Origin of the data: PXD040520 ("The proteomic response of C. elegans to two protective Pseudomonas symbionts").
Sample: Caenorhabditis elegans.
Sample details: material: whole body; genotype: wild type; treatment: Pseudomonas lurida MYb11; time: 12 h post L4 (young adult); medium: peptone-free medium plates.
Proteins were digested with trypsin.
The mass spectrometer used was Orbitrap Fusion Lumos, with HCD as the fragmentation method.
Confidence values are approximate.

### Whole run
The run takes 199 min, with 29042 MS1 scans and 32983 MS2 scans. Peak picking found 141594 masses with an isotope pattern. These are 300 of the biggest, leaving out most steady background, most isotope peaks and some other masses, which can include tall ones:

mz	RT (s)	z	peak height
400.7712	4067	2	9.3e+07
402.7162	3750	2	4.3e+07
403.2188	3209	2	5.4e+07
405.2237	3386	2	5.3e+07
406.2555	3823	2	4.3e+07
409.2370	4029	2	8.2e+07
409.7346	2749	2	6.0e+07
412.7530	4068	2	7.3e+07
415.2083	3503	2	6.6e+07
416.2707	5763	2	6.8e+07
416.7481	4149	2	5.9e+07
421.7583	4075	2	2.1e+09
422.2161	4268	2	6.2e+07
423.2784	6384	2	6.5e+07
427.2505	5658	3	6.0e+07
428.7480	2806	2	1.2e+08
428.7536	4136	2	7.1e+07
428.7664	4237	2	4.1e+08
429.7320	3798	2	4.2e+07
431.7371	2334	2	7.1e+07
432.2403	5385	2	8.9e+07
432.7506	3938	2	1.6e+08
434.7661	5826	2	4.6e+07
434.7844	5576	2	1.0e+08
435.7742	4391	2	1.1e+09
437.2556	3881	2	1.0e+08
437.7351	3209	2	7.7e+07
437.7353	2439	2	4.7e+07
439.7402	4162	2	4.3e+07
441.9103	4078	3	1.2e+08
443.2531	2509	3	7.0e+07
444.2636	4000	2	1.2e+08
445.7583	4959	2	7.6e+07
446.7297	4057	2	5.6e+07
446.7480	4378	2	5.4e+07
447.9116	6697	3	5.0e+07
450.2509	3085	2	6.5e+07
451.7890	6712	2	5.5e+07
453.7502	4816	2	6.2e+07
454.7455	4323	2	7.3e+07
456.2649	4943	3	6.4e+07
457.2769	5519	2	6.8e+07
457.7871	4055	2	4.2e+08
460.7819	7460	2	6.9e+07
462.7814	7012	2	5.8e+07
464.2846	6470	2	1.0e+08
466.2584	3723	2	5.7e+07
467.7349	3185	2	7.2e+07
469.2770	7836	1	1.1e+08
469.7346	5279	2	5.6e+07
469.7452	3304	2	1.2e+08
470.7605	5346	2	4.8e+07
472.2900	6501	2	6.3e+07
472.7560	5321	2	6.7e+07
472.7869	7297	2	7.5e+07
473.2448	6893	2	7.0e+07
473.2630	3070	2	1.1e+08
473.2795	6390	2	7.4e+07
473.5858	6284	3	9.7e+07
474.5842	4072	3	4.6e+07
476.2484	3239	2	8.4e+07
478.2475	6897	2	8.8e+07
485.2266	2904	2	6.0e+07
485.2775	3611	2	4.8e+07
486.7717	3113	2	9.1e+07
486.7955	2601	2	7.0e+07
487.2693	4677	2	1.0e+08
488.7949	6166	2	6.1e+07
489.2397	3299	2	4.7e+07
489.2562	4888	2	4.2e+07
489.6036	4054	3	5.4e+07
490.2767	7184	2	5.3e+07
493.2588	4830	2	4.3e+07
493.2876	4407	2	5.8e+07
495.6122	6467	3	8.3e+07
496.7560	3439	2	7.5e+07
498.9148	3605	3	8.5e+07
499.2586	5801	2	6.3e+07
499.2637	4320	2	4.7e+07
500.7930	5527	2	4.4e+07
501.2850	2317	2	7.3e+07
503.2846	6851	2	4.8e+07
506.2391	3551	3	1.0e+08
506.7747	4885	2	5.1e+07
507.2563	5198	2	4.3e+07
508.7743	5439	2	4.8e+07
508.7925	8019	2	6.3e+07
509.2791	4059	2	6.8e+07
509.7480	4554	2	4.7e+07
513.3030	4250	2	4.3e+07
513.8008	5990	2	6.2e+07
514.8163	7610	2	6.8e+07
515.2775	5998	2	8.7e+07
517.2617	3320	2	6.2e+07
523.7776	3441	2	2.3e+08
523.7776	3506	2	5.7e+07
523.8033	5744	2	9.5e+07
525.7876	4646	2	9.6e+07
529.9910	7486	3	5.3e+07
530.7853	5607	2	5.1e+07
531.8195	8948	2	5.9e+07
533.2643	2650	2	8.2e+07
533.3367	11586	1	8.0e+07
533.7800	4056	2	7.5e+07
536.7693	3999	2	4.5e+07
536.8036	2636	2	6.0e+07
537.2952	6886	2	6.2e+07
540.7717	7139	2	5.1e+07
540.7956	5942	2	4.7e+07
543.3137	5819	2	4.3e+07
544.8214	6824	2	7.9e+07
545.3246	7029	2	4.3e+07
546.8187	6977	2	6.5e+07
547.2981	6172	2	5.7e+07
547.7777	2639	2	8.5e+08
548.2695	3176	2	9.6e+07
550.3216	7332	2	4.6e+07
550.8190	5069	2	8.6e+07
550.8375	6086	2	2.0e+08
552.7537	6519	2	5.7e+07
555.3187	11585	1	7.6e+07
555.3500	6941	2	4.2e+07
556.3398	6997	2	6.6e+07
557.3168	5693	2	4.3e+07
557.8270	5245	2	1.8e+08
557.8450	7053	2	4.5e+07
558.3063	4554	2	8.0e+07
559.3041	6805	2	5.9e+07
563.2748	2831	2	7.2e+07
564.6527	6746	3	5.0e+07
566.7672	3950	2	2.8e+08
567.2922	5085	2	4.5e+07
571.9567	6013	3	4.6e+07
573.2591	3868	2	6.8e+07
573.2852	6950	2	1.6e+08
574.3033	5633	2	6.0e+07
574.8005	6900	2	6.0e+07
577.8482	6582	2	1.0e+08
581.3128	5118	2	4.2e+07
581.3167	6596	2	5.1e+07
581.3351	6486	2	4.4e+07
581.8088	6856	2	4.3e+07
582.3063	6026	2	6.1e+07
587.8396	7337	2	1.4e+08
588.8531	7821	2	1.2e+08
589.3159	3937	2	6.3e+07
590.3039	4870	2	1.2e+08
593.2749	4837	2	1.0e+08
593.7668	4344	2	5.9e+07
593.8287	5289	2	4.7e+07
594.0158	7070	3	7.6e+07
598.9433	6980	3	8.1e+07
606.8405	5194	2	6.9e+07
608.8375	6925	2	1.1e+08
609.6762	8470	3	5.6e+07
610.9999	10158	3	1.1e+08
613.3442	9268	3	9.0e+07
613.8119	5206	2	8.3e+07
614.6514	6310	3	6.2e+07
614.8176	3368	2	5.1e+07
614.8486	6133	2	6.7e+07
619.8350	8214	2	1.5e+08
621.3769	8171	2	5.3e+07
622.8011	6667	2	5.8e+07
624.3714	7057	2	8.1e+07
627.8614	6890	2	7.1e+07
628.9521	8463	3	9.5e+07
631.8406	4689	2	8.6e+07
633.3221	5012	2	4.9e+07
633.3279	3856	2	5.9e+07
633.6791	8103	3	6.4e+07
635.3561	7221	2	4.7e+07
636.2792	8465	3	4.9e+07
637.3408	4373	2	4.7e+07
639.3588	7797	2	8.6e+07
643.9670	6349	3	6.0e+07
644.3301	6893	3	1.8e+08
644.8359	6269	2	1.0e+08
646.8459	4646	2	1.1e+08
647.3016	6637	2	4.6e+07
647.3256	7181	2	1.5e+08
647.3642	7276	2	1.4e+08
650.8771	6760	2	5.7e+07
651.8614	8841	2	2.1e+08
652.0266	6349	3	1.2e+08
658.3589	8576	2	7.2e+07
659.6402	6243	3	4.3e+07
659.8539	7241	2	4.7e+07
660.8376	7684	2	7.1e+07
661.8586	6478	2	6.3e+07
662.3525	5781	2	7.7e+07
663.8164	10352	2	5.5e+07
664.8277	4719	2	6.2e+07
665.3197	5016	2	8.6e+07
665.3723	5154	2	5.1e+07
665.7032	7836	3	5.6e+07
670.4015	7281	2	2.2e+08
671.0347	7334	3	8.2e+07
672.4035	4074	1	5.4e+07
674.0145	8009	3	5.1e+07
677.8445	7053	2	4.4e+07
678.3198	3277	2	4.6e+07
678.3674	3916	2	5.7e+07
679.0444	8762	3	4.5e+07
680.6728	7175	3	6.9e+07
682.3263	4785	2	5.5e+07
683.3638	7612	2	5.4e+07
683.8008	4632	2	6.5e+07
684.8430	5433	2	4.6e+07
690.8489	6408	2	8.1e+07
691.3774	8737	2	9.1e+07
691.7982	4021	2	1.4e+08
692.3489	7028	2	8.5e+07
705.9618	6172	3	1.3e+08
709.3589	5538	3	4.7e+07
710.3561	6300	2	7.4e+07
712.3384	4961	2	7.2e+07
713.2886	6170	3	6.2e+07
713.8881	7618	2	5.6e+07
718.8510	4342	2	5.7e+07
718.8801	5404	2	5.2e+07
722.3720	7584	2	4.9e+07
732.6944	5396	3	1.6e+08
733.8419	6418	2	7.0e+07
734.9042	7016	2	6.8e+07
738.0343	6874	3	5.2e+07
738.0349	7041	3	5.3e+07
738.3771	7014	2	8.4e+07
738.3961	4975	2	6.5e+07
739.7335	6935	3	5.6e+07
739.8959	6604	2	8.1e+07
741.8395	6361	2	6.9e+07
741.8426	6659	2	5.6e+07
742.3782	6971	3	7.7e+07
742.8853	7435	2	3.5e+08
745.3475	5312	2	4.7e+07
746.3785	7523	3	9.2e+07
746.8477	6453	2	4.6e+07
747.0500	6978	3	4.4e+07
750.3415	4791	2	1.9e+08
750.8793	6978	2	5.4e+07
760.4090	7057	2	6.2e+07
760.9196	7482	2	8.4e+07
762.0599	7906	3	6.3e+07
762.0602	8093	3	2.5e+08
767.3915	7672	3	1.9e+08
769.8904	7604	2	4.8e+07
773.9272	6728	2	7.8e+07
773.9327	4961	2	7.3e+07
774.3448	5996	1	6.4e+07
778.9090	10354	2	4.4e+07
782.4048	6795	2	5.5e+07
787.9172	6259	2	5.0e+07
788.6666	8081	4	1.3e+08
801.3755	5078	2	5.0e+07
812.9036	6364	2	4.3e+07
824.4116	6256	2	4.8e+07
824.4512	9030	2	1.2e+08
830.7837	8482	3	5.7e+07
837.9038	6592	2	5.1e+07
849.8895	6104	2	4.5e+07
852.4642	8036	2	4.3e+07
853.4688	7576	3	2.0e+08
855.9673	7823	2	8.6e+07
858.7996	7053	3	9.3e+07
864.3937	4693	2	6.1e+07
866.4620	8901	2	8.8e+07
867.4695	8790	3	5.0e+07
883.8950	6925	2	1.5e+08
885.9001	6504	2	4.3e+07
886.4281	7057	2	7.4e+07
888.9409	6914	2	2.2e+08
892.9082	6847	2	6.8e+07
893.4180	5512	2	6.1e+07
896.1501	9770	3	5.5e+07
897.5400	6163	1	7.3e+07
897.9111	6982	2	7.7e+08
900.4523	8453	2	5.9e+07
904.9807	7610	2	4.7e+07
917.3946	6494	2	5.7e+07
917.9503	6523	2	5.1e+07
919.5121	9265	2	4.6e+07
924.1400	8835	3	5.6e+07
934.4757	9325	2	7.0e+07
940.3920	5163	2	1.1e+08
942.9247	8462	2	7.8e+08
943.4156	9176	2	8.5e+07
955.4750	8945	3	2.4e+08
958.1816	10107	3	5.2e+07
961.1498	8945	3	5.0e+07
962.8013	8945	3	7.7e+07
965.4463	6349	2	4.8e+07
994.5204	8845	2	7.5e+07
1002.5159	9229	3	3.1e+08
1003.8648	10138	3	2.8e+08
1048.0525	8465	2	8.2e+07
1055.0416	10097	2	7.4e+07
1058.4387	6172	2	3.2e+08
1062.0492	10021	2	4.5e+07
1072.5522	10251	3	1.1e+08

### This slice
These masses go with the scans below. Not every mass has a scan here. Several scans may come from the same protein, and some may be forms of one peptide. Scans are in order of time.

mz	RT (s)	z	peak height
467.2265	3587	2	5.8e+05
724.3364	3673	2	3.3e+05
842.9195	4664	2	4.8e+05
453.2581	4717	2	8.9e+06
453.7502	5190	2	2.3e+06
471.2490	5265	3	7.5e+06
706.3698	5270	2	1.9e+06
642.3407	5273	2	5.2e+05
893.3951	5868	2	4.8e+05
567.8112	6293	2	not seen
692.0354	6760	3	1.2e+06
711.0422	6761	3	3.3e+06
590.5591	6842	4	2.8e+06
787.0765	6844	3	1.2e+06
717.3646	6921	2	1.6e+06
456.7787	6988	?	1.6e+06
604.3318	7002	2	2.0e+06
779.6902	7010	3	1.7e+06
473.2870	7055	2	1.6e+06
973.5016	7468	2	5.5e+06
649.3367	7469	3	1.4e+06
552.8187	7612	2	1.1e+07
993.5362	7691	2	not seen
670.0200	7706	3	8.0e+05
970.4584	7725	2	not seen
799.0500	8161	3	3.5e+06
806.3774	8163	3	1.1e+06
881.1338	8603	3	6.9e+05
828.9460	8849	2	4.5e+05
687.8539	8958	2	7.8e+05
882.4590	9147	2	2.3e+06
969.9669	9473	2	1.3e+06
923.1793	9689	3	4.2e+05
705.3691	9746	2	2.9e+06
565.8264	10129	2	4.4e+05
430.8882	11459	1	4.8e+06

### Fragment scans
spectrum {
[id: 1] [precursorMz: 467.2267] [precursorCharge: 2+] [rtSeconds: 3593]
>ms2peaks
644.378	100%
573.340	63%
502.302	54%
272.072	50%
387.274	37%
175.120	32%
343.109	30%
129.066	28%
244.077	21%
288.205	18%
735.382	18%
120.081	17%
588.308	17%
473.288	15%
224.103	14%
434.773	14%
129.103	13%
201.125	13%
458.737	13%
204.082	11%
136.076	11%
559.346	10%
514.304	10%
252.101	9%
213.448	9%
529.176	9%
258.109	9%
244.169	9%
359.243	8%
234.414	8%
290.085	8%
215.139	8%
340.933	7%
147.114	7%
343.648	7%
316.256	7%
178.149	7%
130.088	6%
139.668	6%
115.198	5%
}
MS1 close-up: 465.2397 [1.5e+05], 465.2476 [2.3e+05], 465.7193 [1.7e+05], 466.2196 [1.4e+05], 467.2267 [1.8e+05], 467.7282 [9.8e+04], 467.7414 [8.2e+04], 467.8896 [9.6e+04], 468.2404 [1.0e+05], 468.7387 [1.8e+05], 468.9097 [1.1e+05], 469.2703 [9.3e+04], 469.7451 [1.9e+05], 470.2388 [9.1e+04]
Matched peaks: {"y1 +R": 175.120, "y2 +L": 288.205, "y3 +V": 387.274, "y4 +D": 502.302, "y5 +A": 573.340, "y6 +A": 644.378, "b2 +EC[+57.0215]": 290.085, "b2-18": 272.072, "b3-18": 343.109, "b5-18": 529.176, "AAD internal": 258.109}
Candidate sequences:
#1 EC[+57.0215]AADVLR: secure

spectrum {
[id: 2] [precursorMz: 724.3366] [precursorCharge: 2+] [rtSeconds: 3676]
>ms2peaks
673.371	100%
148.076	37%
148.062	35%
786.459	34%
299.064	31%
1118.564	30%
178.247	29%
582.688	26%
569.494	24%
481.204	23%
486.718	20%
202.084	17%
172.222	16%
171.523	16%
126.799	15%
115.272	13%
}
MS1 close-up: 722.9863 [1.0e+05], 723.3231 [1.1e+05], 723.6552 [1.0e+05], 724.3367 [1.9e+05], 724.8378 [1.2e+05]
Matched peaks: {"y6": 673.371, "y7 +L": 786.459, "b2 +SN": 202.084}
Candidate sequences:
#1 SNEDSELPVSTNR: probable

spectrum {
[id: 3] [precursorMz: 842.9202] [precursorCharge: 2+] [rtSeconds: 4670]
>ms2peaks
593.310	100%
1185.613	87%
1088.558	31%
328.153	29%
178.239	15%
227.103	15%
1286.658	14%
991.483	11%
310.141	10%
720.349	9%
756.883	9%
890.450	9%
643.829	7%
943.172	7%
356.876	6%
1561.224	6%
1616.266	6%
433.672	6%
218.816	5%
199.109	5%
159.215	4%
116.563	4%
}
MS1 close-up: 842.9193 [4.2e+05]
Matched peaks: {"y6": 720.349, "y8 +GI": 890.450, "y10 +PT": 1088.558, "y11 +P": 1185.613, "y11(2+)": 593.310, "y12 +T": 1286.658, "y12(2+)": 643.829, "y14(2+) +PE": 756.883, "TP internal": 199.109, "PE internal": 227.103, "PET-18 internal": 310.141, "PET internal": 328.153}
Candidate sequences:
#1 TAPETPPTGITC[+57.0215]ANVR: probable

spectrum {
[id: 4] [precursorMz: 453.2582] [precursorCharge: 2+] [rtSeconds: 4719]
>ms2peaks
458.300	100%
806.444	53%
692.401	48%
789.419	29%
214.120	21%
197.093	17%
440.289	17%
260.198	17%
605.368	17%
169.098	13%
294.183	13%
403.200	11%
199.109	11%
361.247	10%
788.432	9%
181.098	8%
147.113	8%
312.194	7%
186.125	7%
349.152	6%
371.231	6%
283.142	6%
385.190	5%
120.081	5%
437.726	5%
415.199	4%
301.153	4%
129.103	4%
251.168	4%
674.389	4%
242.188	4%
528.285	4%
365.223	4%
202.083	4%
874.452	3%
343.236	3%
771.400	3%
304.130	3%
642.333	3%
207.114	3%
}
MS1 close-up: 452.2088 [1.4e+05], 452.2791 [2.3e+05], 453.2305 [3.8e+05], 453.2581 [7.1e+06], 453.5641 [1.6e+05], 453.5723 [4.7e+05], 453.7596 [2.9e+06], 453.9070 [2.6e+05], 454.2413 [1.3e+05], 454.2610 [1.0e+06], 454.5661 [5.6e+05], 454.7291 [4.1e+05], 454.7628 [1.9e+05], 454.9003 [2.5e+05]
Matched peaks: {"y1 +K": 147.113, "y2 +L": 260.198, "y3 +T": 361.247, "y4 +P": 458.300, "y5 +F": 605.368, "y6 +S": 692.401, "y7 +N": 806.444, "b2 +VN": 214.120, "b3 +S": 301.153, "y1-18": 129.103, "y2-18": 242.188, "y3-18": 343.236, "y4-18": 440.289, "y5-18(2+)": 294.183, "y6-18": 674.389, "y7-18": 788.432, "y7-17": 789.419, "b2-17": 197.093, "b3-18": 283.142, "a2": 186.125, "PT-18 internal": 181.098, "PT internal": 199.109, "NS internal": 202.083, "PTL internal": 312.194, "NSF internal": 349.152, "immonium F": 120.081}
Candidate sequences:
#1 VNSFPTLK: secure

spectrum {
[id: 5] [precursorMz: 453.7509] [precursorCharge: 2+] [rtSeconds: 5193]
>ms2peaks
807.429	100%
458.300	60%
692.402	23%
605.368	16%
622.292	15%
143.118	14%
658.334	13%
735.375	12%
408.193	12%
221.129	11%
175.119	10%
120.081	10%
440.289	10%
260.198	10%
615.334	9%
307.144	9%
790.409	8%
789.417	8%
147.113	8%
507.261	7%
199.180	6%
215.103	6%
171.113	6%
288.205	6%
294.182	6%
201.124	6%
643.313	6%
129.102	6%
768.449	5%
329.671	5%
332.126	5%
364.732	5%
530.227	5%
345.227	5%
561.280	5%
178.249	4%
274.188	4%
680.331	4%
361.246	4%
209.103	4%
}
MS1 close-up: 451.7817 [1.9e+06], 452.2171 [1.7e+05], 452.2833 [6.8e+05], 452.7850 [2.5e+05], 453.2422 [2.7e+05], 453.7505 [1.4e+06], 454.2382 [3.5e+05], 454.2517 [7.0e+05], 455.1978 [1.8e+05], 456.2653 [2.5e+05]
Compared with scan 4, this peptide measures about 0.99 Da heavier. Shared peaks include that scan's y1, y2, y3, y4, y5 and y6. Shifted by that mass: scan 4's b2 to 215.103, y7 to 807.429.
Matched peaks: {"y1 +K": 147.113, "y2 +L": 260.198, "y3 +T": 361.246, "y4 +P": 458.300, "y5 +F": 605.368, "y6 +S": 692.402, "y7 +N[+0.9840]": 807.429, "b2 +VN[+0.9840]": 215.103, "y1-18": 129.102, "y4-18": 440.289, "y5-18(2+)": 294.182, "y7-18": 789.417, "y7-17": 790.409, "immonium F": 120.081}
Candidate sequences:
#1 VN[+0.9840]SFPTLK: secure

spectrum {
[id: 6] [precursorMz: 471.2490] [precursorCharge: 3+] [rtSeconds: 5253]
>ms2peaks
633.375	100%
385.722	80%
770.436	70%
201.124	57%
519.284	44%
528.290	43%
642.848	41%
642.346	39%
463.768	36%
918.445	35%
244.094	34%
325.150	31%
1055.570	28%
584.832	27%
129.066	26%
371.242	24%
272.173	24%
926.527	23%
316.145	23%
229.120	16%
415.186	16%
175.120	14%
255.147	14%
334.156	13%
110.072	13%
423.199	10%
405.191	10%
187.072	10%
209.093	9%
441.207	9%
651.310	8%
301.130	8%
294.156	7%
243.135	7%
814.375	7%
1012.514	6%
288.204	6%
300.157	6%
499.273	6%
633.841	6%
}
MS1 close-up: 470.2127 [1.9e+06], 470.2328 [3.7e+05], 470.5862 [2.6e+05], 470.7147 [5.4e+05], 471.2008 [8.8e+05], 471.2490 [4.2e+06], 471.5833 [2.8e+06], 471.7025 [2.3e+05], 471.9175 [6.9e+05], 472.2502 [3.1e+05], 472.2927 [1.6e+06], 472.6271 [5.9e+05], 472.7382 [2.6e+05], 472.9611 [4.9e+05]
Matched peaks: {"y1 +R": 175.120, "y2 +P": 272.173, "y3 +V": 371.242, "y5 +YV": 633.375, "y6 +H": 770.436, "y6(2+)": 385.722, "y8 +GV": 926.527, "y8(2+)": 463.768, "y9 +E": 1055.570, "y9(2+)": 528.290, "y10(2+) +I": 584.832, "y11(2+) +D": 642.346, "b2 +GA": 129.066, "b3 +D": 244.094, "y2-17": 255.147, "y9-18(2+)": 519.284, "AD internal": 187.072, "DI-28 internal": 201.124, "DI internal": 229.120, "IE internal": 243.135, "GVH internal": 294.156, "ADI internal": 300.157, "HY internal": 301.130, "DIEG internal": 415.186, "EGVH internal": 423.199, "VHYV internal": 499.273, "immonium H": 110.072, "y11(2+) M+1": 642.848}
Candidate sequences:
#1 GADIEGVHYVVPR: secure

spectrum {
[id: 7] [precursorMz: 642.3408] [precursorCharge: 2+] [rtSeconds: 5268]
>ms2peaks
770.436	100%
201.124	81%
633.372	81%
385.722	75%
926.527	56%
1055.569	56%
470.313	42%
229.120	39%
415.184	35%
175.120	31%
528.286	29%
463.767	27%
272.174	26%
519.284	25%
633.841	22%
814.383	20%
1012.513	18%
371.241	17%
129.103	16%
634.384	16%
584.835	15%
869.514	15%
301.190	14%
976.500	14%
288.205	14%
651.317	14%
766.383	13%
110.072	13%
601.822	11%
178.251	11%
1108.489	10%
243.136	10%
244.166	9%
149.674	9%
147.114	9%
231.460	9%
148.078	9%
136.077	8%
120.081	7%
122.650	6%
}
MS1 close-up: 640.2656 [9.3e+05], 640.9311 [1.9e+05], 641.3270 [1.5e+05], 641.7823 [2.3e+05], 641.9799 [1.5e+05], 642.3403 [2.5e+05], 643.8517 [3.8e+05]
Relative to scan 6, this peptide measures about 128.06 Da lighter. Recurring here: that scan's y5, y6, y6(2+), y8, y8(2+), y9, y9(2+) and y10(2+).
Matched peaks: {"y1 +R": 175.120, "y2 +P": 272.174, "y3 +V": 371.241, "y4 +V": 470.313, "y5 +Y": 633.372, "y6 +H": 770.436, "y6(2+)": 385.722, "y7 +V": 869.514, "y8 +G": 926.527, "y8(2+)": 463.767, "y9 +E": 1055.569, "y9(2+)": 528.286, "y10(2+) +I": 584.835, "b2 +DI": 229.120, "b4 +EG": 415.184, "b6 +VH": 651.317, "b7 +Y": 814.383, "b9 +VV": 1012.513, "y9-18(2+)": 519.284, "a2": 201.124, "precursor-17(2+)": 633.841, "IE internal": 243.136, "immonium H": 110.072, "immonium Y": 136.077}
Candidate sequences:
#1 DIEGVHYVVPR: secure

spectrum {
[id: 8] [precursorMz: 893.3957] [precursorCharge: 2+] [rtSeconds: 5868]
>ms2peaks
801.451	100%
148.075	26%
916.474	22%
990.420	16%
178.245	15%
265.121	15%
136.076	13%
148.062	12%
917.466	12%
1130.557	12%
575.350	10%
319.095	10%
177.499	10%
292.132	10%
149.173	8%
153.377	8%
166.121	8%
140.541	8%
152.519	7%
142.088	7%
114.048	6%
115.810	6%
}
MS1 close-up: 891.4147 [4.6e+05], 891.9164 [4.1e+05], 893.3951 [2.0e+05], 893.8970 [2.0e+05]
Matched peaks: {"y5": 575.350, "y7 +PE": 801.451, "y8 +D": 916.474, "y10 +DV": 1130.557, "a2": 265.121, "immonium Y": 136.076}
Candidate sequences:
#1 YESEM[+15.9949]DVDPELSSIR: probable

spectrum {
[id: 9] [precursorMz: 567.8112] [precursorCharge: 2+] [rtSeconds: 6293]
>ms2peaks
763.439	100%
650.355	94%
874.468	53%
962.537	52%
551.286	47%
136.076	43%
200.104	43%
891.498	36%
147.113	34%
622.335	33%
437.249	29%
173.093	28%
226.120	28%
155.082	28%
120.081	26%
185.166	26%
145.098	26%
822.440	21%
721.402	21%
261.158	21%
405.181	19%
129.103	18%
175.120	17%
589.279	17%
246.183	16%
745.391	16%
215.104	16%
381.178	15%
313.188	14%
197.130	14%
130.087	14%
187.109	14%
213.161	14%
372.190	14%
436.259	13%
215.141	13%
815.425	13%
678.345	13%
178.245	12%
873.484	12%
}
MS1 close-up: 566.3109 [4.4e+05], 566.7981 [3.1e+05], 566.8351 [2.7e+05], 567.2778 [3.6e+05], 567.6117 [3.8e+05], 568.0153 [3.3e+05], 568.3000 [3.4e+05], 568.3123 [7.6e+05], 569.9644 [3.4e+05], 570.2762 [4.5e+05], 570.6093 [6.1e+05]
Matched peaks: {"y1 +K": 147.113, "y2 +V": 246.183, "y3 +W[+3.9949]": 436.259, "y4 +D": 551.286, "y5 +V": 650.355, "y6 +I": 763.439, "y7 +Q": 891.498, "y8 +A": 962.537, "b2 +AT": 173.093, "b4 +AQ": 372.190, "y1-18": 129.103, "y1-17": 130.087, "y7-18": 873.484, "y7-17": 874.468, "y7-18(2+)": 437.249, "b2-18": 155.082, "b3-18": 226.120, "a2": 145.098, "IV-28 internal": 185.166, "VD-28 internal": 187.109, "AQ internal": 200.104, "IV internal": 213.161, "VD internal": 215.104, "AQI internal": 313.188, "VDW[+3.9949] internal": 405.181}
Candidate sequences:
#1 ATAQIVDW[+3.9949]VK: probable

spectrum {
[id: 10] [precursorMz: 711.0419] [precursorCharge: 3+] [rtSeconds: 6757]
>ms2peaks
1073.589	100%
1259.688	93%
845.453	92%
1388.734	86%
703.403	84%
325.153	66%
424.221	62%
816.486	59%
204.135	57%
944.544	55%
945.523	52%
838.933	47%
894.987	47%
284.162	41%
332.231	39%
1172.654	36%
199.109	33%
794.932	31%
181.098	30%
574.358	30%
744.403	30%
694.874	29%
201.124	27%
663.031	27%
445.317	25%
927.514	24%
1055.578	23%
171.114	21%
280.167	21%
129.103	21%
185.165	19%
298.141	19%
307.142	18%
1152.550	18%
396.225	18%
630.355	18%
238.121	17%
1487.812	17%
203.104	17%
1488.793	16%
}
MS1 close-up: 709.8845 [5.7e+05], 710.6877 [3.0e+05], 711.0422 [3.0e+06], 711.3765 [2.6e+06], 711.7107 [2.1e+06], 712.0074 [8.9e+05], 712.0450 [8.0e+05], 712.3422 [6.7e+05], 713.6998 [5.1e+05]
Matched peaks: {"y2 +GK": 204.135, "y3 +K": 332.231, "y4 +L": 445.317, "y5 +E": 574.358, "y6 +E": 703.403, "y7 +L": 816.486, "y8 +Q": 944.544, "y9 +E": 1073.589, "y10 +V": 1172.654, "y11 +S": 1259.688, "y11(2+)": 630.355, "y12 +E": 1388.734, "y12(2+)": 694.874, "y13 +V": 1487.812, "y13(2+)": 744.403, "y14(2+) +T": 794.932, "y15(2+) +T": 845.453, "y16(2+) +V": 894.987, "y18(3+) +PT": 663.031, "y1-18": 129.103, "y8-17": 927.514, "y9-18": 1055.578, "b4-18": 325.153, "b5-18": 424.221, "PT-28 internal": 171.114, "PT-18 internal": 181.098, "PT internal": 199.109, "TV internal": 201.124, "TT internal": 203.104}
Candidate sequences:
#1 SGPTVTTVESVEQLEELKGK: secure

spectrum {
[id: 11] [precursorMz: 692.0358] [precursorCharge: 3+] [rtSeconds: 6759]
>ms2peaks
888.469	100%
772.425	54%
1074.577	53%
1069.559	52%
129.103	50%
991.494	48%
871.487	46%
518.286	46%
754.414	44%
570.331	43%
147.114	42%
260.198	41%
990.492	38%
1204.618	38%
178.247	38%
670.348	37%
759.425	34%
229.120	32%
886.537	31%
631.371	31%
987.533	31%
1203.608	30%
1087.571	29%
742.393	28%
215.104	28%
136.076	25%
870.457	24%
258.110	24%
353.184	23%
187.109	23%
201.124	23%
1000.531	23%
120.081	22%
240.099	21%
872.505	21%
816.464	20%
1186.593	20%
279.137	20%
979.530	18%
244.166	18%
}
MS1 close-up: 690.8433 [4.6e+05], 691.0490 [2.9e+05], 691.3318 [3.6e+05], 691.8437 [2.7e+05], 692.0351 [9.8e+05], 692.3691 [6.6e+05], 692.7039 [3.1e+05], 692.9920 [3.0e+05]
Matched peaks: {"y1 +K": 147.114, "y2 +L": 260.198, "y4 +EE": 518.286, "y5 +L": 631.371, "y6 +Q": 759.425, "y7 +E": 888.469, "y8 +V": 987.533, "y9 +S": 1074.577, "y10 +E": 1203.608, "b6": 570.331, "b8 +TT": 772.425, "b9 +V": 871.487, "b10 +E": 1000.531, "b11 +S": 1087.571, "y1-18": 129.103, "y6-17": 742.393, "y7-18": 870.457, "y10-17": 1186.593, "b4-17": 353.184, "b8-18": 754.414, "b11-18": 1069.559, "SV internal": 187.109, "TV internal": 201.124, "VE internal": 229.120, "EQ-18 internal": 240.099, "EQ internal": 258.110, "y10 M+1": 1204.618}
Candidate sequences:
#1 KSGPTVTTVESVEQLEELK: secure

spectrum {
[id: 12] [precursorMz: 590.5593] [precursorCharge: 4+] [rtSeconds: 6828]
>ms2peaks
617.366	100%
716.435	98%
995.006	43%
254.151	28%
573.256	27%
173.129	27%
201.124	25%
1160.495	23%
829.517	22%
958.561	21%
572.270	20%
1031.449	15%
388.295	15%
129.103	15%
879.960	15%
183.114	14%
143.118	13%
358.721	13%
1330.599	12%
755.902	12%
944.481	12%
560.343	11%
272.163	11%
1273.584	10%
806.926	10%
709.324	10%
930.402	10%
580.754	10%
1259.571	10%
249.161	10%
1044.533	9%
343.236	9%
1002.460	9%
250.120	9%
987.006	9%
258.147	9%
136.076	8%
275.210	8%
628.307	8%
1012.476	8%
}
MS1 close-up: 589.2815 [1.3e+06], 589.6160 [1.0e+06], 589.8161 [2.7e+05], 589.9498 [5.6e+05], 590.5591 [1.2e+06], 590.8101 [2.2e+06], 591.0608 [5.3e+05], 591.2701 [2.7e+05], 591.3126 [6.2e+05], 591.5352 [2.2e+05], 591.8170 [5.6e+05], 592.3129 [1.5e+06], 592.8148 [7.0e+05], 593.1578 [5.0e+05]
Matched peaks: {"y2 +KK": 275.210, "y3 +L": 388.295, "y5 +GD": 560.343, "y6 +G": 617.366, "y7 +V": 716.435, "y7(2+)": 358.721, "y8 +I": 829.517, "y9 +E": 958.561, "y14(2+)": 755.902, "y16(2+) +FT": 879.960, "y17(2+) +E": 944.481, "y18(2+) +T": 995.006, "y19(2+) +V": 1044.533, "b2 +LS": 201.124, "b3 +A": 272.163, "y1-18": 129.103, "b2-18": 183.114, "b3-18": 254.151, "b12-18(2+)": 628.307, "a2": 173.129, "SAV internal": 258.147}
Candidate sequences:
#1 LSAVTEFTHESAQEIVGGDLKK: secure

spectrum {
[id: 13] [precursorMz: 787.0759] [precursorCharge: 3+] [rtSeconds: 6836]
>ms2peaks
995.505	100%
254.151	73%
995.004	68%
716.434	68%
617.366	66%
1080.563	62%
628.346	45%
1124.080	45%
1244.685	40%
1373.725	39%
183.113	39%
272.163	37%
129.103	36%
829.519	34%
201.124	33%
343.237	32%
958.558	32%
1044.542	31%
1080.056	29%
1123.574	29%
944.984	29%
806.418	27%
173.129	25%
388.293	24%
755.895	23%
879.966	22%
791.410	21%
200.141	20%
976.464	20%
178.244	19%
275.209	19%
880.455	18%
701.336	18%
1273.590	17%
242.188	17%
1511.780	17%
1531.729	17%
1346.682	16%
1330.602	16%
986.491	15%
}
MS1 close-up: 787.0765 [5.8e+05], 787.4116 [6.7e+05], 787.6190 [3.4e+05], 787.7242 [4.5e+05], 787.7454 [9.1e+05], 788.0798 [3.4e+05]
The same neutral mass as scan 12, at another charge and at about the same time. Recurring here: scan 12's y6, y7, y8, y9, y14(2+), y16(2+), y18(2+) and y19(2+).
Matched peaks: {"y2 +KK": 275.209, "y3 +L": 388.293, "y6 +GGD": 617.366, "y7 +V": 716.434, "y8 +I": 829.519, "y9 +E": 958.558, "y12 +SAQ": 1244.685, "y13 +E": 1373.725, "y14(2+) +H": 755.895, "y15(2+) +T": 806.418, "y16(2+) +F": 879.966, "y18(2+) +TE": 995.004, "y19(2+) +V": 1044.542, "y20(2+) +A": 1080.056, "y21(2+) +S": 1123.574, "b2 +LS": 201.124, "b3 +A": 272.163, "b9": 986.491, "b12 +ESA": 1273.590, "b13(2+) +Q": 701.336, "y1-18": 129.103, "b2-18": 183.113, "b3-18": 254.151, "a2": 173.129, "LK internal": 242.188, "y18(2+) M+1": 995.505, "y20(2+) M+1": 1080.563, "y21(2+) M+1": 1124.080}
Candidate sequences:
#1 LSAVTEFTHESAQEIVGGDLKK: secure

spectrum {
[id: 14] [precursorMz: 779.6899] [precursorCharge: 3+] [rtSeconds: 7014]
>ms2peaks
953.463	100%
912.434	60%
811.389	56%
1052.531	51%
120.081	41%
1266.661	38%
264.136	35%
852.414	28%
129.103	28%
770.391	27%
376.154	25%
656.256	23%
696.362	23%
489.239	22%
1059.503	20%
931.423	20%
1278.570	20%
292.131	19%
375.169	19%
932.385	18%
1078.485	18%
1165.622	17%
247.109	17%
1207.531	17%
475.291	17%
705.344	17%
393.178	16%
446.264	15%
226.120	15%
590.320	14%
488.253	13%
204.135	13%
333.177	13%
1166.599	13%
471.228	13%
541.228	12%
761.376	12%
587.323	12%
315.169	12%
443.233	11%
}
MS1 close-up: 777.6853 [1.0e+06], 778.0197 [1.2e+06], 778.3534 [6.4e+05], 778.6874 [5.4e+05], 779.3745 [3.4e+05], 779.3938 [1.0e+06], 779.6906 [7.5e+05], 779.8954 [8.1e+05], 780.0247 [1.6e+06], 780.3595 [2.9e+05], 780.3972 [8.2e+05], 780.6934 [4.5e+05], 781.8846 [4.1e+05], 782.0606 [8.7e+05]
Matched peaks: {"y2 +GK": 204.135, "y3 +E": 333.177, "y4 +L": 446.264, "y6 +SY": 696.362, "y7 +N[+0.9840]": 811.389, "y8 +T": 912.434, "y9 +F": 1059.503, "b8": 931.423, "b9 +F": 1078.485, "b10 +E": 1207.531, "b11 +A": 1278.570, "y1-18": 129.103, "y3-18": 315.169, "PQEGE internal": 541.228, "PQEGED internal": 656.256, "immonium F": 120.081}
Candidate sequences:
#1 FKPQEGEDFEAFTN[+0.9840]SYLEGK: secure

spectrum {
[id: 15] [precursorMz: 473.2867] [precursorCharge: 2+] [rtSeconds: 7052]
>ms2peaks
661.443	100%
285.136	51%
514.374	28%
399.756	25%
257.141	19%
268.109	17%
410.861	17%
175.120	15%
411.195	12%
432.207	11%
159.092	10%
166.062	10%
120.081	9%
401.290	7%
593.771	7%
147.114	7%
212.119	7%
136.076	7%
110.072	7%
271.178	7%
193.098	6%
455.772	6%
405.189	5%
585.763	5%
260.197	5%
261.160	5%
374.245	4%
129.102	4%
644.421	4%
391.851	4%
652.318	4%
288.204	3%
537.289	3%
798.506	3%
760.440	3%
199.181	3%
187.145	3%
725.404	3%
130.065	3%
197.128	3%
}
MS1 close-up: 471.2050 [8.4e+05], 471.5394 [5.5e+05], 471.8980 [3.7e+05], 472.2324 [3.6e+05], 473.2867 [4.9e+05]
Matched peaks: {"y1 +R": 175.120, "y2 +I": 288.204, "y3 +I": 401.290, "y4 +L": 514.374, "y5 +F": 661.443, "y6 +H": 798.506, "y6(2+)": 399.756, "b2 +FH": 285.136, "b3 +F": 432.207, "y2-17": 271.178, "y5-17": 644.421, "a2": 257.141, "FL internal": 261.160, "FLI internal": 374.245, "immonium H": 110.072, "immonium F": 120.081}
Candidate sequences:
#1 FHFLIIR: secure

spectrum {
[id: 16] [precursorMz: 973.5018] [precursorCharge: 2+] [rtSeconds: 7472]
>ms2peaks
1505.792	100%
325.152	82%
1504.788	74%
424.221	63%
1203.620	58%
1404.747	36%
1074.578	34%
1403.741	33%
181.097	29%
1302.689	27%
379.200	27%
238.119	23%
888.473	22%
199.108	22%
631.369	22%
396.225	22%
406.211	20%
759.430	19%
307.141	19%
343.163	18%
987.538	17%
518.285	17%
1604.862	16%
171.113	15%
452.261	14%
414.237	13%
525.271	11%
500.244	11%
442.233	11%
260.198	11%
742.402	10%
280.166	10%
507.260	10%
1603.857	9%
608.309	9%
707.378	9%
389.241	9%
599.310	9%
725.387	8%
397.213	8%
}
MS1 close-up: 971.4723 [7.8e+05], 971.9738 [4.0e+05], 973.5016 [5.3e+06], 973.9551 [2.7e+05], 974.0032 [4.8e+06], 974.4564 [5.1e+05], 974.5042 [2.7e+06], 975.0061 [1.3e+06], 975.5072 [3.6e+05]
Relative to scan 11, the neutral mass is about 128.10 Da lighter. The peaks in common include that scan's y2, y4, y5, y6, y7, y8, y9 and y10. Moved by the same mass: scan 11's b6 to 442.233 (b5 here).
Matched peaks: {"y2 +LK": 260.198, "y3 +E": 389.241, "y4 +E": 518.285, "y5 +L": 631.369, "y6 +Q": 759.430, "y7 +E": 888.473, "y8 +V": 987.538, "y9 +S": 1074.578, "y10 +E": 1203.620, "y11 +V": 1302.689, "y12 +T": 1403.741, "y13 +T": 1504.788, "y14 +V": 1603.857, "b4": 343.163, "b5 +V": 442.233, "y6-17": 742.402, "b4-18": 325.152, "b5-18": 424.221, "b6-18": 525.271, "b8-18": 725.387, "a5": 414.237, "PT-28 internal": 171.113, "PT-18 internal": 181.097, "PT internal": 199.108, "y12 M+1": 1404.747, "y13 M+1": 1505.792, "y14 M+1": 1604.862}
Candidate sequences:
#1 SGPTVTTVESVEQLEELK: secure

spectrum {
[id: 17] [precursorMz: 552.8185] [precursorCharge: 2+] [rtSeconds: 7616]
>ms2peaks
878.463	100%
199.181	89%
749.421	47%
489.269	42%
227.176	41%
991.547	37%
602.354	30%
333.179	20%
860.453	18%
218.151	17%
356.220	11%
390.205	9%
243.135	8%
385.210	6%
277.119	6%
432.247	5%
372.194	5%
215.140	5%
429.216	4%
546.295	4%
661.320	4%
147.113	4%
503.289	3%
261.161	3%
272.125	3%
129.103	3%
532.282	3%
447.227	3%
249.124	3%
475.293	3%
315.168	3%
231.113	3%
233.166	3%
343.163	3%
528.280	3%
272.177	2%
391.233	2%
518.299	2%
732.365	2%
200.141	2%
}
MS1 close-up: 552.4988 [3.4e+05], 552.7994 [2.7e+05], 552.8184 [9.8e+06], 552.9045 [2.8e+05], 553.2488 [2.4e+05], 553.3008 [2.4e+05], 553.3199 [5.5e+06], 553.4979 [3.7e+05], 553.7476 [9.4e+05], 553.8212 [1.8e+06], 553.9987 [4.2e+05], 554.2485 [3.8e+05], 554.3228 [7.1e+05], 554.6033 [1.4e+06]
Matched peaks: {"y1 +K": 147.113, "y2 +A": 218.151, "y3 +D": 333.179, "y4 +V": 432.247, "y5 +G": 489.269, "y6 +L": 602.354, "y7 +F": 749.421, "y8 +E": 878.463, "y9 +L": 991.547, "b2 +IL": 227.176, "b3 +E": 356.220, "b4 +F": 503.289, "y1-18": 129.103, "y2-18": 200.141, "y3-18": 315.168, "y8-18": 860.453, "a2": 199.181, "a4": 475.293, "LE-28 internal": 215.140, "FL-28 internal": 233.166, "LE internal": 243.135, "EF-28 internal": 249.124, "FL internal": 261.161, "GVD internal": 272.125, "EF internal": 277.119, "GVDA internal": 343.163, "LEF-18 internal": 372.194, "LGVD internal": 385.210, "LEF internal": 390.205, "EFLG internal": 447.227}
Candidate sequences:
#1 ILEFLGVDAK: secure

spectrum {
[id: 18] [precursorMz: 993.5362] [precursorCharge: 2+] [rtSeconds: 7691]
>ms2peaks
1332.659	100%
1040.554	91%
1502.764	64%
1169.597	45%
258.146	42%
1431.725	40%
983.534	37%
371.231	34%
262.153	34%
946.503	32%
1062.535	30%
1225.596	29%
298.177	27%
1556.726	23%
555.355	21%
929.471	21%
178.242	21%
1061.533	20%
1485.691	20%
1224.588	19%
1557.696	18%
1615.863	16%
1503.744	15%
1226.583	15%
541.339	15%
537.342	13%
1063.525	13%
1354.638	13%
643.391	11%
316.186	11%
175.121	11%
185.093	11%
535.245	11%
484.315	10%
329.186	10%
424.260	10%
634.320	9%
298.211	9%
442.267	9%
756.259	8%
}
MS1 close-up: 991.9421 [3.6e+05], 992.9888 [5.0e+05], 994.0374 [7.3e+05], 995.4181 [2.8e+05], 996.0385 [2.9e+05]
Matched peaks: {"y1 +R": 175.121, "y6": 643.391, "y9 +PNE": 983.534, "y10 +G": 1040.554, "y11 +E": 1169.597, "y12 +Y": 1332.659, "y13 +V": 1431.725, "y14 +A": 1502.764, "y15 +I": 1615.863, "b3 +SAV": 258.146, "b4 +L": 371.231, "b5 +I": 484.315, "b6 +A": 555.355, "b6-18": 537.342}
Candidate sequences:
#1 SAVLIAVYEGPNEVAAQVR: secure

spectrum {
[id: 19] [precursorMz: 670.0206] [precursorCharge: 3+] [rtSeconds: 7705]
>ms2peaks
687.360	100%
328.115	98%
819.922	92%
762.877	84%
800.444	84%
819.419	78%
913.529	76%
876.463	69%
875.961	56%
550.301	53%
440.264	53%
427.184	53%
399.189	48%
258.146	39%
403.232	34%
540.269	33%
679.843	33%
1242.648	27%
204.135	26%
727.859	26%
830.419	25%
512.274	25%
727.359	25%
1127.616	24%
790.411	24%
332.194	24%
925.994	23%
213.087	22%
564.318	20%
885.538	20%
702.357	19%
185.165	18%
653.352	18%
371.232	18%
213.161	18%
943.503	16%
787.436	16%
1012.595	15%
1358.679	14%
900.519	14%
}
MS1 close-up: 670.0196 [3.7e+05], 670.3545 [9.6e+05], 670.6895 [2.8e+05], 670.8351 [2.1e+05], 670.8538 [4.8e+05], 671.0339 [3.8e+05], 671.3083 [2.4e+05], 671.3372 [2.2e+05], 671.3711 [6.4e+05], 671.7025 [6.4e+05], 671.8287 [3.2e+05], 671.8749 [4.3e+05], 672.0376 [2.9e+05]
Matched peaks: none made
Candidate sequences: unidentified

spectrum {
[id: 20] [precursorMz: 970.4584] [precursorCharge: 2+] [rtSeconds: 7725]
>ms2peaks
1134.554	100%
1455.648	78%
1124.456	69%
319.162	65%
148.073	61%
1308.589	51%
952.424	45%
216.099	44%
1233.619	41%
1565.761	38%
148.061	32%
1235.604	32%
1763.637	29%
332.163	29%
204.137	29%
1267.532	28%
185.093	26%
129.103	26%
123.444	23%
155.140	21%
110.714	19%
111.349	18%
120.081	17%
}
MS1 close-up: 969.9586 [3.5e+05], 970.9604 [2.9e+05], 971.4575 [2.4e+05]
Matched peaks: {"y8": 952.424, "y10 +GD": 1124.456, "y12 +AI": 1308.589, "y13 +F": 1455.648, "b2 +TN": 216.099, "immonium F": 120.081}
Candidate sequences:
#1 TNLGVFAIGDNNFGQC[+57.0215]GR: probable

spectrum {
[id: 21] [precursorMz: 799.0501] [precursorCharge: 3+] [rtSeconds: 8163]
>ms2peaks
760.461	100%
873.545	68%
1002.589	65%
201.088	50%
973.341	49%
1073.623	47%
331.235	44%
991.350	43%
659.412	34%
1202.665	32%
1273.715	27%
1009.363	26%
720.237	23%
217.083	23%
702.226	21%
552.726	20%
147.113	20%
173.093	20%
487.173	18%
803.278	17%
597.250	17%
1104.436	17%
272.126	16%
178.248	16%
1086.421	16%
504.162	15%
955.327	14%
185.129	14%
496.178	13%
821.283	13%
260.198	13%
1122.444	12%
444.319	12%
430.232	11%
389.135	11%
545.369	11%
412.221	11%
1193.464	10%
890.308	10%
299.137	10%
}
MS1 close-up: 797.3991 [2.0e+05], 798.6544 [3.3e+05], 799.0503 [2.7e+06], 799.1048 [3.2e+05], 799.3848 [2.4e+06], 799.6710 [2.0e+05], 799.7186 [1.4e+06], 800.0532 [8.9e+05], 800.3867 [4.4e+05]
Matched peaks: {"y1 +K": 147.113, "y2 +L": 260.198, "y3 +A": 331.235, "y4 +I": 444.319, "y5 +T": 545.369, "y6 +N": 659.412, "y7 +T": 760.461, "y8 +I": 873.545, "y9 +E": 1002.589, "y10 +A": 1073.623, "y11 +E": 1202.665, "y12 +A": 1273.715, "b2 +TD": 217.083, "b4 +GD": 389.135, "b5 +D": 504.162, "b7 +SE": 720.237, "b8 +T": 821.283, "b10 +ST": 1009.363, "b11 +I": 1122.444, "b7-18": 702.226, "b8-18": 803.278, "b9-18": 890.308, "b10-18": 991.350, "b11-18": 1104.436, "AE-28 internal": 173.093, "IA internal": 185.129, "AE internal": 201.088, "AEA internal": 272.126, "ITNT internal": 430.232}
Candidate sequences:
#1 TDGDDSETSTIAEAEITNTIALK: secure

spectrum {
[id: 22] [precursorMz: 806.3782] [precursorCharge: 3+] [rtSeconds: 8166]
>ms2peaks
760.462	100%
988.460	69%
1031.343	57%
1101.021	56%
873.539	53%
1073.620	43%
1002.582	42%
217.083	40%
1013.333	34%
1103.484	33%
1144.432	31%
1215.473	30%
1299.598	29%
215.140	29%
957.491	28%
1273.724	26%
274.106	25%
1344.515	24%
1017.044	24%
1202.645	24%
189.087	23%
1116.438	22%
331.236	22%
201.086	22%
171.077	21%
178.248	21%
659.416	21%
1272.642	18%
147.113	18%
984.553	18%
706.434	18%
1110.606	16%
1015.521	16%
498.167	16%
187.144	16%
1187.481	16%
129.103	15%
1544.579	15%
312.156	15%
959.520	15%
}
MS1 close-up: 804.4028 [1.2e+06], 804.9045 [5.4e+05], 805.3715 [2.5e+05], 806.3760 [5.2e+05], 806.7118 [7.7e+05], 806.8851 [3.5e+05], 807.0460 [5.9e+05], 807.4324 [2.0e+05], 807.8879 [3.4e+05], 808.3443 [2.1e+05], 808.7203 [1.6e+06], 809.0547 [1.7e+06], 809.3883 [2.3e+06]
Against scan 21, this peptide measures about 21.98 Da heavier. Recurring here: that scan's y3, y6, y7, y8, y9, y10, y11 and y12. Moved by the same mass: that scan's b10 to 1031.343, b11 to 1144.432.
Matched peaks: {"y1 +K": 147.113, "y3 +AL": 331.236, "y6 +NTI": 659.416, "y7 +T": 760.462, "y8 +I": 873.539, "y9 +E": 1002.582, "y10 +A": 1073.620, "y11 +E": 1202.645, "y12 +A": 1273.724, "y18(2+)": 957.491, "y21(2+) +GDD": 1101.021, "b2 +TD": 217.083, "b3 +G": 274.106, "b10": 1031.343, "b11 +I": 1144.432, "b12 +A": 1215.473, "b13 +E": 1344.515, "b15 +AE": 1544.579, "y1-18": 129.103, "y9-18": 984.553, "b10-18": 1013.333, "a2": 189.087, "a11": 1116.438, "TI-28 internal": 187.144, "AE internal": 201.086, "TI internal": 215.140}
Candidate sequences:
#1 TDGDDSETSTIAEAEITNTIALK + a sodium ion in place of a proton (+21.982 Da) (site open): probable

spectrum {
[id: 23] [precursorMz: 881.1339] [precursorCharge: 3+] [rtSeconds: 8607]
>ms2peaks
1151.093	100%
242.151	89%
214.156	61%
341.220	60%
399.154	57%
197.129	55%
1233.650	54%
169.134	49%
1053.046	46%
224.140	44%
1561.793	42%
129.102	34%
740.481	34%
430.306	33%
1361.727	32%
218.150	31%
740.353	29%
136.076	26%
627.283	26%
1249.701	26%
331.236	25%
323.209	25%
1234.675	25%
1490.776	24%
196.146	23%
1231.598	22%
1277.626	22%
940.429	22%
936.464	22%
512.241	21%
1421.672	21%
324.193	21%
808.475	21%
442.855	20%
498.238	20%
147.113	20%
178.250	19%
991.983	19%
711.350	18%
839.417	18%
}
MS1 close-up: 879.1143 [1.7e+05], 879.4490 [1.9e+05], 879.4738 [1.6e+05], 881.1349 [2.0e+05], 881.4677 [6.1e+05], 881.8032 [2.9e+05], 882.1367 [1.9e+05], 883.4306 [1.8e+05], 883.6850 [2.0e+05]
Matched peaks: {"y1 +K": 147.113, "y2 +A": 218.150, "y3 +I": 331.236, "y4 +V": 430.306, "y7 +PNV": 740.481, "y11": 1233.650, "y12 +K": 1361.727, "y13 +E": 1490.776, "y18(2+)": 1053.046, "y20(2+) +PV": 1151.093, "b2 +QL": 242.151, "b3 +V": 341.220, "y1-18": 129.102, "b2-18": 224.140, "b3-18": 323.209, "b3-17": 324.193, "a2": 214.156, "VP-28 internal": 169.134, "VP internal": 197.129, "PVWD internal": 498.238, "PVWDE internal": 627.283, "immonium Y": 136.076}
Candidate sequences:
#1 QLVPVWDELAEKYESNPNVVIAK: secure

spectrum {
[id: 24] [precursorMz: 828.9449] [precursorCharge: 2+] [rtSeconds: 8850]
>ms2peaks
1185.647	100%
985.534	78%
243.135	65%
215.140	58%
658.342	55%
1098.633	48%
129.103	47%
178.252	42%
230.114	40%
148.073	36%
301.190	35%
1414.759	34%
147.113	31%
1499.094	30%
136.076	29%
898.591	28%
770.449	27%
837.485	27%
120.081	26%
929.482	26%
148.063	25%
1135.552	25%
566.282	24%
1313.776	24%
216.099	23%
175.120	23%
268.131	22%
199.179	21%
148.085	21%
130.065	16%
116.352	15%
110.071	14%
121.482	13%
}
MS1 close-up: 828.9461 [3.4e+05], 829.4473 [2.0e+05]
Matched peaks: {"y1 +K": 147.113, "y6": 770.449, "y8 +NT": 985.534, "y9 +L": 1098.633, "y10 +S": 1185.647, "y12 +TQ": 1414.759, "b2 +LE": 243.135, "y1-18": 129.103, "a2": 215.140, "QS internal": 216.099, "TQ internal": 230.114, "immonium F": 120.081, "immonium Y": 136.076}
Candidate sequences:
#1 LETQSLNTFLSYIK: probable

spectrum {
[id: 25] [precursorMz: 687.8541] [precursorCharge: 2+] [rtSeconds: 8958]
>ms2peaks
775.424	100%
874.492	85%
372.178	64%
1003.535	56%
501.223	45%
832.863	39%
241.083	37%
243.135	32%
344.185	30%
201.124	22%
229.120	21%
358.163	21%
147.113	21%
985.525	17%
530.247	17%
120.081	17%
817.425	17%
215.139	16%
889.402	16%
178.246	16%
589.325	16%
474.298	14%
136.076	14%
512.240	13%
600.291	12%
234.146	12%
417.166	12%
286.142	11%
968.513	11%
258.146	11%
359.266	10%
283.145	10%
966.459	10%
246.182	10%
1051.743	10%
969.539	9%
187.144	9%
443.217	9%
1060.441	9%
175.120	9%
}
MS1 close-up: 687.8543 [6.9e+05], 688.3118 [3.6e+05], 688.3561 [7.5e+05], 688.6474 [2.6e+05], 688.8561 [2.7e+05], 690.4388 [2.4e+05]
Matched peaks: {"y1 +K": 147.113, "y2 +V": 246.182, "y3 +L": 359.266, "y4 +D": 474.298, "y5 +D": 589.325, "y7 +SV": 775.424, "y8 +V": 874.492, "y9 +E": 1003.535, "b3 +[+42.0106]-TDL": 372.178, "b4 +E": 501.223, "b5 +V": 600.291, "y9-18": 985.525, "b2-18": 241.083, "a3": 344.185, "DL-28 internal": 201.124, "LE-28 internal": 215.139, "DL internal": 229.120, "LE internal": 243.135, "DLE internal": 358.163, "SVDD internal": 417.166, "VDDL internal": 443.217}
Candidate sequences:
#1 [+42.0106]-TDLEVSVDDLVK: secure

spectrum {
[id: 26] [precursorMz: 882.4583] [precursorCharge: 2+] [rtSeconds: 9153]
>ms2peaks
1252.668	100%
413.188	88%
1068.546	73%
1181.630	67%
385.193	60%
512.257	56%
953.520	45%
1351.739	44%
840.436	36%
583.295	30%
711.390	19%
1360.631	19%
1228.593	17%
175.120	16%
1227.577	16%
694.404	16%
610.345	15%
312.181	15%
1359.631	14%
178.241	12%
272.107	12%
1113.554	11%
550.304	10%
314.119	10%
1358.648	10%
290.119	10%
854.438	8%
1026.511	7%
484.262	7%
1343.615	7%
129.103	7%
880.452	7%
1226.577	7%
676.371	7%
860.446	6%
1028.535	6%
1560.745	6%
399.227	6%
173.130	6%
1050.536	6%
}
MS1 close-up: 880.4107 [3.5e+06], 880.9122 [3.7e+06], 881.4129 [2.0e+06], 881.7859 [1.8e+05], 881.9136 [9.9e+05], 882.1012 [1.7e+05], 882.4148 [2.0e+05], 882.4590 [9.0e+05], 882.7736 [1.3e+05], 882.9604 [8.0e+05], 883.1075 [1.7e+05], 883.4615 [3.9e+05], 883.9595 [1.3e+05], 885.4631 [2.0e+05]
Matched peaks: {"y1 +R": 175.120, "y2 +H": 312.181, "y5 +GQI": 610.345, "y6 +T": 711.390, "y7 +E": 840.436, "y8 +I": 953.520, "y9 +D": 1068.546, "y10 +L": 1181.630, "y11 +A": 1252.668, "y12 +V": 1351.739, "y12(2+)": 676.371, "b3 +C[+39.9949]IG": 314.119, "b4 +V": 413.188, "b5 +V": 512.257, "b6 +A": 583.295, "y9-18": 1050.536, "a4": 385.193, "a5": 484.262, "VALD internal": 399.227}
Candidate sequences:
#1 C[+39.9949]IGVVALDIETGQIHR: favoured

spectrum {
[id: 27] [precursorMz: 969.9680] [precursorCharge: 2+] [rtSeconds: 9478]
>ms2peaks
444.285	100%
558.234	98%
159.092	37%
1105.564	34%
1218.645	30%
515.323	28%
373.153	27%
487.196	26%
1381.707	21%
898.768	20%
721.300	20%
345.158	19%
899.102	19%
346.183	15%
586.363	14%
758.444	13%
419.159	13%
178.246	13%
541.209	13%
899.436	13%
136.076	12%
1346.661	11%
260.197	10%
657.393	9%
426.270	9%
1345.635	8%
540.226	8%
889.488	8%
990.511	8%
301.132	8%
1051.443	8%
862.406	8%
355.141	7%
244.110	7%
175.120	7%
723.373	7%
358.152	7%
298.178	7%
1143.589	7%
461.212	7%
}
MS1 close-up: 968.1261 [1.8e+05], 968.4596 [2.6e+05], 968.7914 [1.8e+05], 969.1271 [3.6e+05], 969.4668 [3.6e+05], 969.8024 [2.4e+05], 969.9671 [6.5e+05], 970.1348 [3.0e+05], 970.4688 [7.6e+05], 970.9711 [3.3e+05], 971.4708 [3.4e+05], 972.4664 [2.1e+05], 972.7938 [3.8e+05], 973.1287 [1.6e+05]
Matched peaks: {"y2 +IK": 260.197, "y4 +PS": 444.285, "y5 +A": 515.323, "y6 +A": 586.363, "y7 +A": 657.393, "y8 +T": 758.444, "y9 +M": 889.488, "y11 +DT": 1105.564, "y12 +I": 1218.645, "y13 +Y": 1381.707, "b3 +[+42.0106]-SGW": 373.153, "b4 +N": 487.196, "b5 +A": 558.234, "b6 +Y": 721.300, "y4-18": 426.270, "b3-18": 355.141, "b5-18": 540.226, "b5-17": 541.209, "a3": 345.158, "GW internal": 244.110, "PSI internal": 298.178, "WN internal": 301.132, "GWN internal": 358.152, "IDTM internal": 461.212, "immonium Y": 136.076, "immonium W": 159.092}
Candidate sequences:
#1 [+42.0106]-SGWNAYIDTMTAAAPSIK: secure

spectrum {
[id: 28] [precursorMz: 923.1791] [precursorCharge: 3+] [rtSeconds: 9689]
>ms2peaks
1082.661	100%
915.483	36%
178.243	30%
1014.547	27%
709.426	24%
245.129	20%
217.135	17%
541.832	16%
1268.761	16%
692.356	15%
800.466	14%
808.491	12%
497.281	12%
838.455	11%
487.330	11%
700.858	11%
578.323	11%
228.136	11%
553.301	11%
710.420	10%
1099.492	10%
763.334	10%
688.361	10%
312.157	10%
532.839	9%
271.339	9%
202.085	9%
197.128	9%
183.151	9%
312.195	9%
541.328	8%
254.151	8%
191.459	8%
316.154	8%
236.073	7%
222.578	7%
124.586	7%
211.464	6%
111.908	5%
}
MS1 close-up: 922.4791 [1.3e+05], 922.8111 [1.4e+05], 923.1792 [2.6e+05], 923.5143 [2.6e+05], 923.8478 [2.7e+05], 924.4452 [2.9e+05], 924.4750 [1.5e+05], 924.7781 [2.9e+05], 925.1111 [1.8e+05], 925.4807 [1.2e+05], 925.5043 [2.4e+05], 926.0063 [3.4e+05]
Matched peaks: {"y4": 487.330, "y11": 1082.661, "y11(2+)": 541.832, "y13 +SV": 1268.761, "b3 +TPI": 312.195, "b7": 800.466, "b8 +D": 915.483, "b9 +V": 1014.547, "VPG internal": 254.151}
Candidate sequences:
#1 TPIFVELDVGQNSVSVPGTVAAVLVQK: probable

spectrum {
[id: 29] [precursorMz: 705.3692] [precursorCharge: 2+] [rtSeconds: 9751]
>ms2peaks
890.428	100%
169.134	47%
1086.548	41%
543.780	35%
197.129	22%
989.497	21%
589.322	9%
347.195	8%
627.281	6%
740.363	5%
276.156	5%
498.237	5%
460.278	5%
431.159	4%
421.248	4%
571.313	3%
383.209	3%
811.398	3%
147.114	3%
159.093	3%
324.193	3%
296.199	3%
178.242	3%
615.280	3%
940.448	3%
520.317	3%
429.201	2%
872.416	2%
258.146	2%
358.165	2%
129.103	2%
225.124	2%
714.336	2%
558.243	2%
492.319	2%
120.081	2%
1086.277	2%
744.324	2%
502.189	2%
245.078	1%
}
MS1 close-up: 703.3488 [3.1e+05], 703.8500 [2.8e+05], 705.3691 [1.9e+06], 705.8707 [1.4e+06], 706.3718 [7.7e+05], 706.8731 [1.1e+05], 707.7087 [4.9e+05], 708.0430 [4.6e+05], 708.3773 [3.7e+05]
Matched peaks: {"y1 +K": 147.114, "y2 +E": 276.156, "y3 +A": 347.195, "y4 +L": 460.278, "y5 +E": 589.322, "y7 +WD": 890.428, "y8 +V": 989.497, "y9 +P": 1086.548, "y9(2+)": 543.780, "b2 +[-17.0265]-QL": 225.124, "b3 +V": 324.193, "b4 +P": 421.248, "b5 +V": 520.317, "y1-18": 129.103, "y2-18": 258.146, "y5-18": 571.313, "y7-18": 872.416, "a2": 197.129, "a3": 296.199, "a5": 492.319, "DE internal": 245.078, "DEL internal": 358.165, "PVW internal": 383.209, "DELA internal": 429.201, "WDE internal": 431.159, "PVWD internal": 498.237, "PVWDE internal": 627.281, "PVWDEL internal": 740.363, "immonium W": 159.093}
Candidate sequences:
#1 [-17.0265]-QLVPVWDELAEK: secure

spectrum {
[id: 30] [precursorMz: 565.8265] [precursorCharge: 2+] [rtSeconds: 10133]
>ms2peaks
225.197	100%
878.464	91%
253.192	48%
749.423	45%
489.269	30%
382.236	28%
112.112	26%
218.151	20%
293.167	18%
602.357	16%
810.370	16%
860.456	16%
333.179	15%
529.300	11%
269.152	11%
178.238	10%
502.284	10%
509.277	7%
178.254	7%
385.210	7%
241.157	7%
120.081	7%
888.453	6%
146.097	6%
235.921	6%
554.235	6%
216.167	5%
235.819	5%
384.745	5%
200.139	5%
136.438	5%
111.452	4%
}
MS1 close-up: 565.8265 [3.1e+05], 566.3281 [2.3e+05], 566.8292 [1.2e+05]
Compared with scan 17, this peptide measures about 26.02 Da heavier. The peaks in common include that scan's y2, y3, y5, y6, y7 and y8. Moved by the same mass: scan 17's b2 to 253.192, b3 to 382.236, b4 to 529.300.
Matched peaks: {"y2 +AK": 218.151, "y3 +D": 333.179, "y5 +GV": 489.269, "y6 +L": 602.357, "y7 +F": 749.423, "y8 +E": 878.464, "b2 +[+26.0157]-IL": 253.192, "b3 +E": 382.236, "b4 +F": 529.300, "y2-18": 200.139, "y6-17(2+)": 293.167, "y8-18": 860.456, "a1": 112.112, "a2": 225.197, "LGVD internal": 385.210, "immonium F": 120.081}
Candidate sequences:
#1 [+26.0157]-ILEFLGVDAK: favoured

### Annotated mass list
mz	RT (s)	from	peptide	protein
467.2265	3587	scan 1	EC[+57.0215]AADVLR	Protein HGH1 homolog (Q9BL64)
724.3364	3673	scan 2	SNEDSELPVSTNR	Y54E10A.11
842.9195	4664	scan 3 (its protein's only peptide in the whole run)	TAPETPPTGITC[+57.0215]ANVR	Follistatin-like domain-containing protein (A8WI97) (rests on one peptide)
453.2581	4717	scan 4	VNSFPTLK	pdi-1
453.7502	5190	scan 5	VN[+0.9840]SFPTLK	pdi-1
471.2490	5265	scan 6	GADIEGVHYVVPR	pfn-1
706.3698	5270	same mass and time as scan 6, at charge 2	GADIEGVHYVVPR	pfn-1
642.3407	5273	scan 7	DIEGVHYVVPR	pfn-1
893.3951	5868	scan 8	YESEM[+15.9949]DVDPELSSIR	Protein HGH1 homolog (Q9BL64)
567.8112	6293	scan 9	ATAQIVDW[+3.9949]VK	pdi-1
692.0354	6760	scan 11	KSGPTVTTVESVEQLEELK	pdi-1
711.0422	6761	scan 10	SGPTVTTVESVEQLEELKGK	pdi-1
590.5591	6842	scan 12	LSAVTEFTHESAQEIVGGDLKK	pdi-1
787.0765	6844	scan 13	LSAVTEFTHESAQEIVGGDLKK	pdi-1
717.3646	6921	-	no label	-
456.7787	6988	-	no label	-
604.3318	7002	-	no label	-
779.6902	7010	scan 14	FKPQEGEDFEAFTN[+0.9840]SYLEGK	pdi-1
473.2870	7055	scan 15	FHFLIIR	pdi-1
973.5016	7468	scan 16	SGPTVTTVESVEQLEELK	pdi-1
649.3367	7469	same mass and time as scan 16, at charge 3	SGPTVTTVESVEQLEELK	pdi-1
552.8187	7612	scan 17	ILEFLGVDAK	pdi-1
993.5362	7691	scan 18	SAVLIAVYEGPNEVAAQVR	pfn-1
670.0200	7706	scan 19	no label	-
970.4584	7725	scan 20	TNLGVFAIGDNNFGQC[+57.0215]GR	Williams-Beuren syndrome chromosomal region 16 protein (G5EEZ1)
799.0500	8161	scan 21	TDGDDSETSTIAEAEITNTIALK	pdi-1
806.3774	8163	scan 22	TDGDDSETSTIAEAEITNTIALK, carrying a sodium ion in place of a proton (+21.982 Da) at an undetermined site	pdi-1
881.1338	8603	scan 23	QLVPVWDELAEKYESNPNVVIAK	pdi-1
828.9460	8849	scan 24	LETQSLNTFLSYIK	Y54E10A.11
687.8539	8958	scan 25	[+42.0106]-TDLEVSVDDLVK	Protein HGH1 homolog (Q9BL64)
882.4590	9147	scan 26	C[+39.9949]IGVVALDIETGQIHR (uncertain)	sdha-2, if the peptide is right
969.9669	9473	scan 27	[+42.0106]-SGWNAYIDTMTAAAPSIK	pfn-1
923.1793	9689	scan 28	TPIFVELDVGQNSVSVPGTVAAVLVQK	clpf-1
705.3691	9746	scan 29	[-17.0265]-QLVPVWDELAEK	pdi-1
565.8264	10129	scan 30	[+26.0157]-ILEFLGVDAK (uncertain)	pdi-1, if the peptide is right
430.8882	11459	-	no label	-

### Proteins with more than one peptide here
- Scans 1, 8 and 25: 3 peptides of Protein HGH1 homolog (CELE_Y54H5A.2, Q9BL64). These scans cover residues 2-13, 214-221 and 347-361 of its 375 residues.
- Scans 2 and 24: 2 peptides of E3 ubiquitin-protein ligase listerin (Y54E10A.11, Q65XX2). These scans cover residues 215-228 and 1127-1139 of its 1446 residues.
- Scans 4, 5, 9, 10, 11, 12, 13, 14, 15, 16, 17, 21, 22, 23 and 29: 12 peptides of Protein disulfide-isomerase 1 (pdi-1, Q17967). These scans cover residues 117-126, 128-148, 204-226, 234-262, 301-310, 327-346, 398-420 and 433-440 of its 485 residues. Scan 30 may belong here too.
- Scans 6, 7, 18 and 27: 4 peptides of Profilin-1 (pfn-1, Q9XW16). These scans cover residues 2-19, 65-77 and 99-117 of its 132 residues.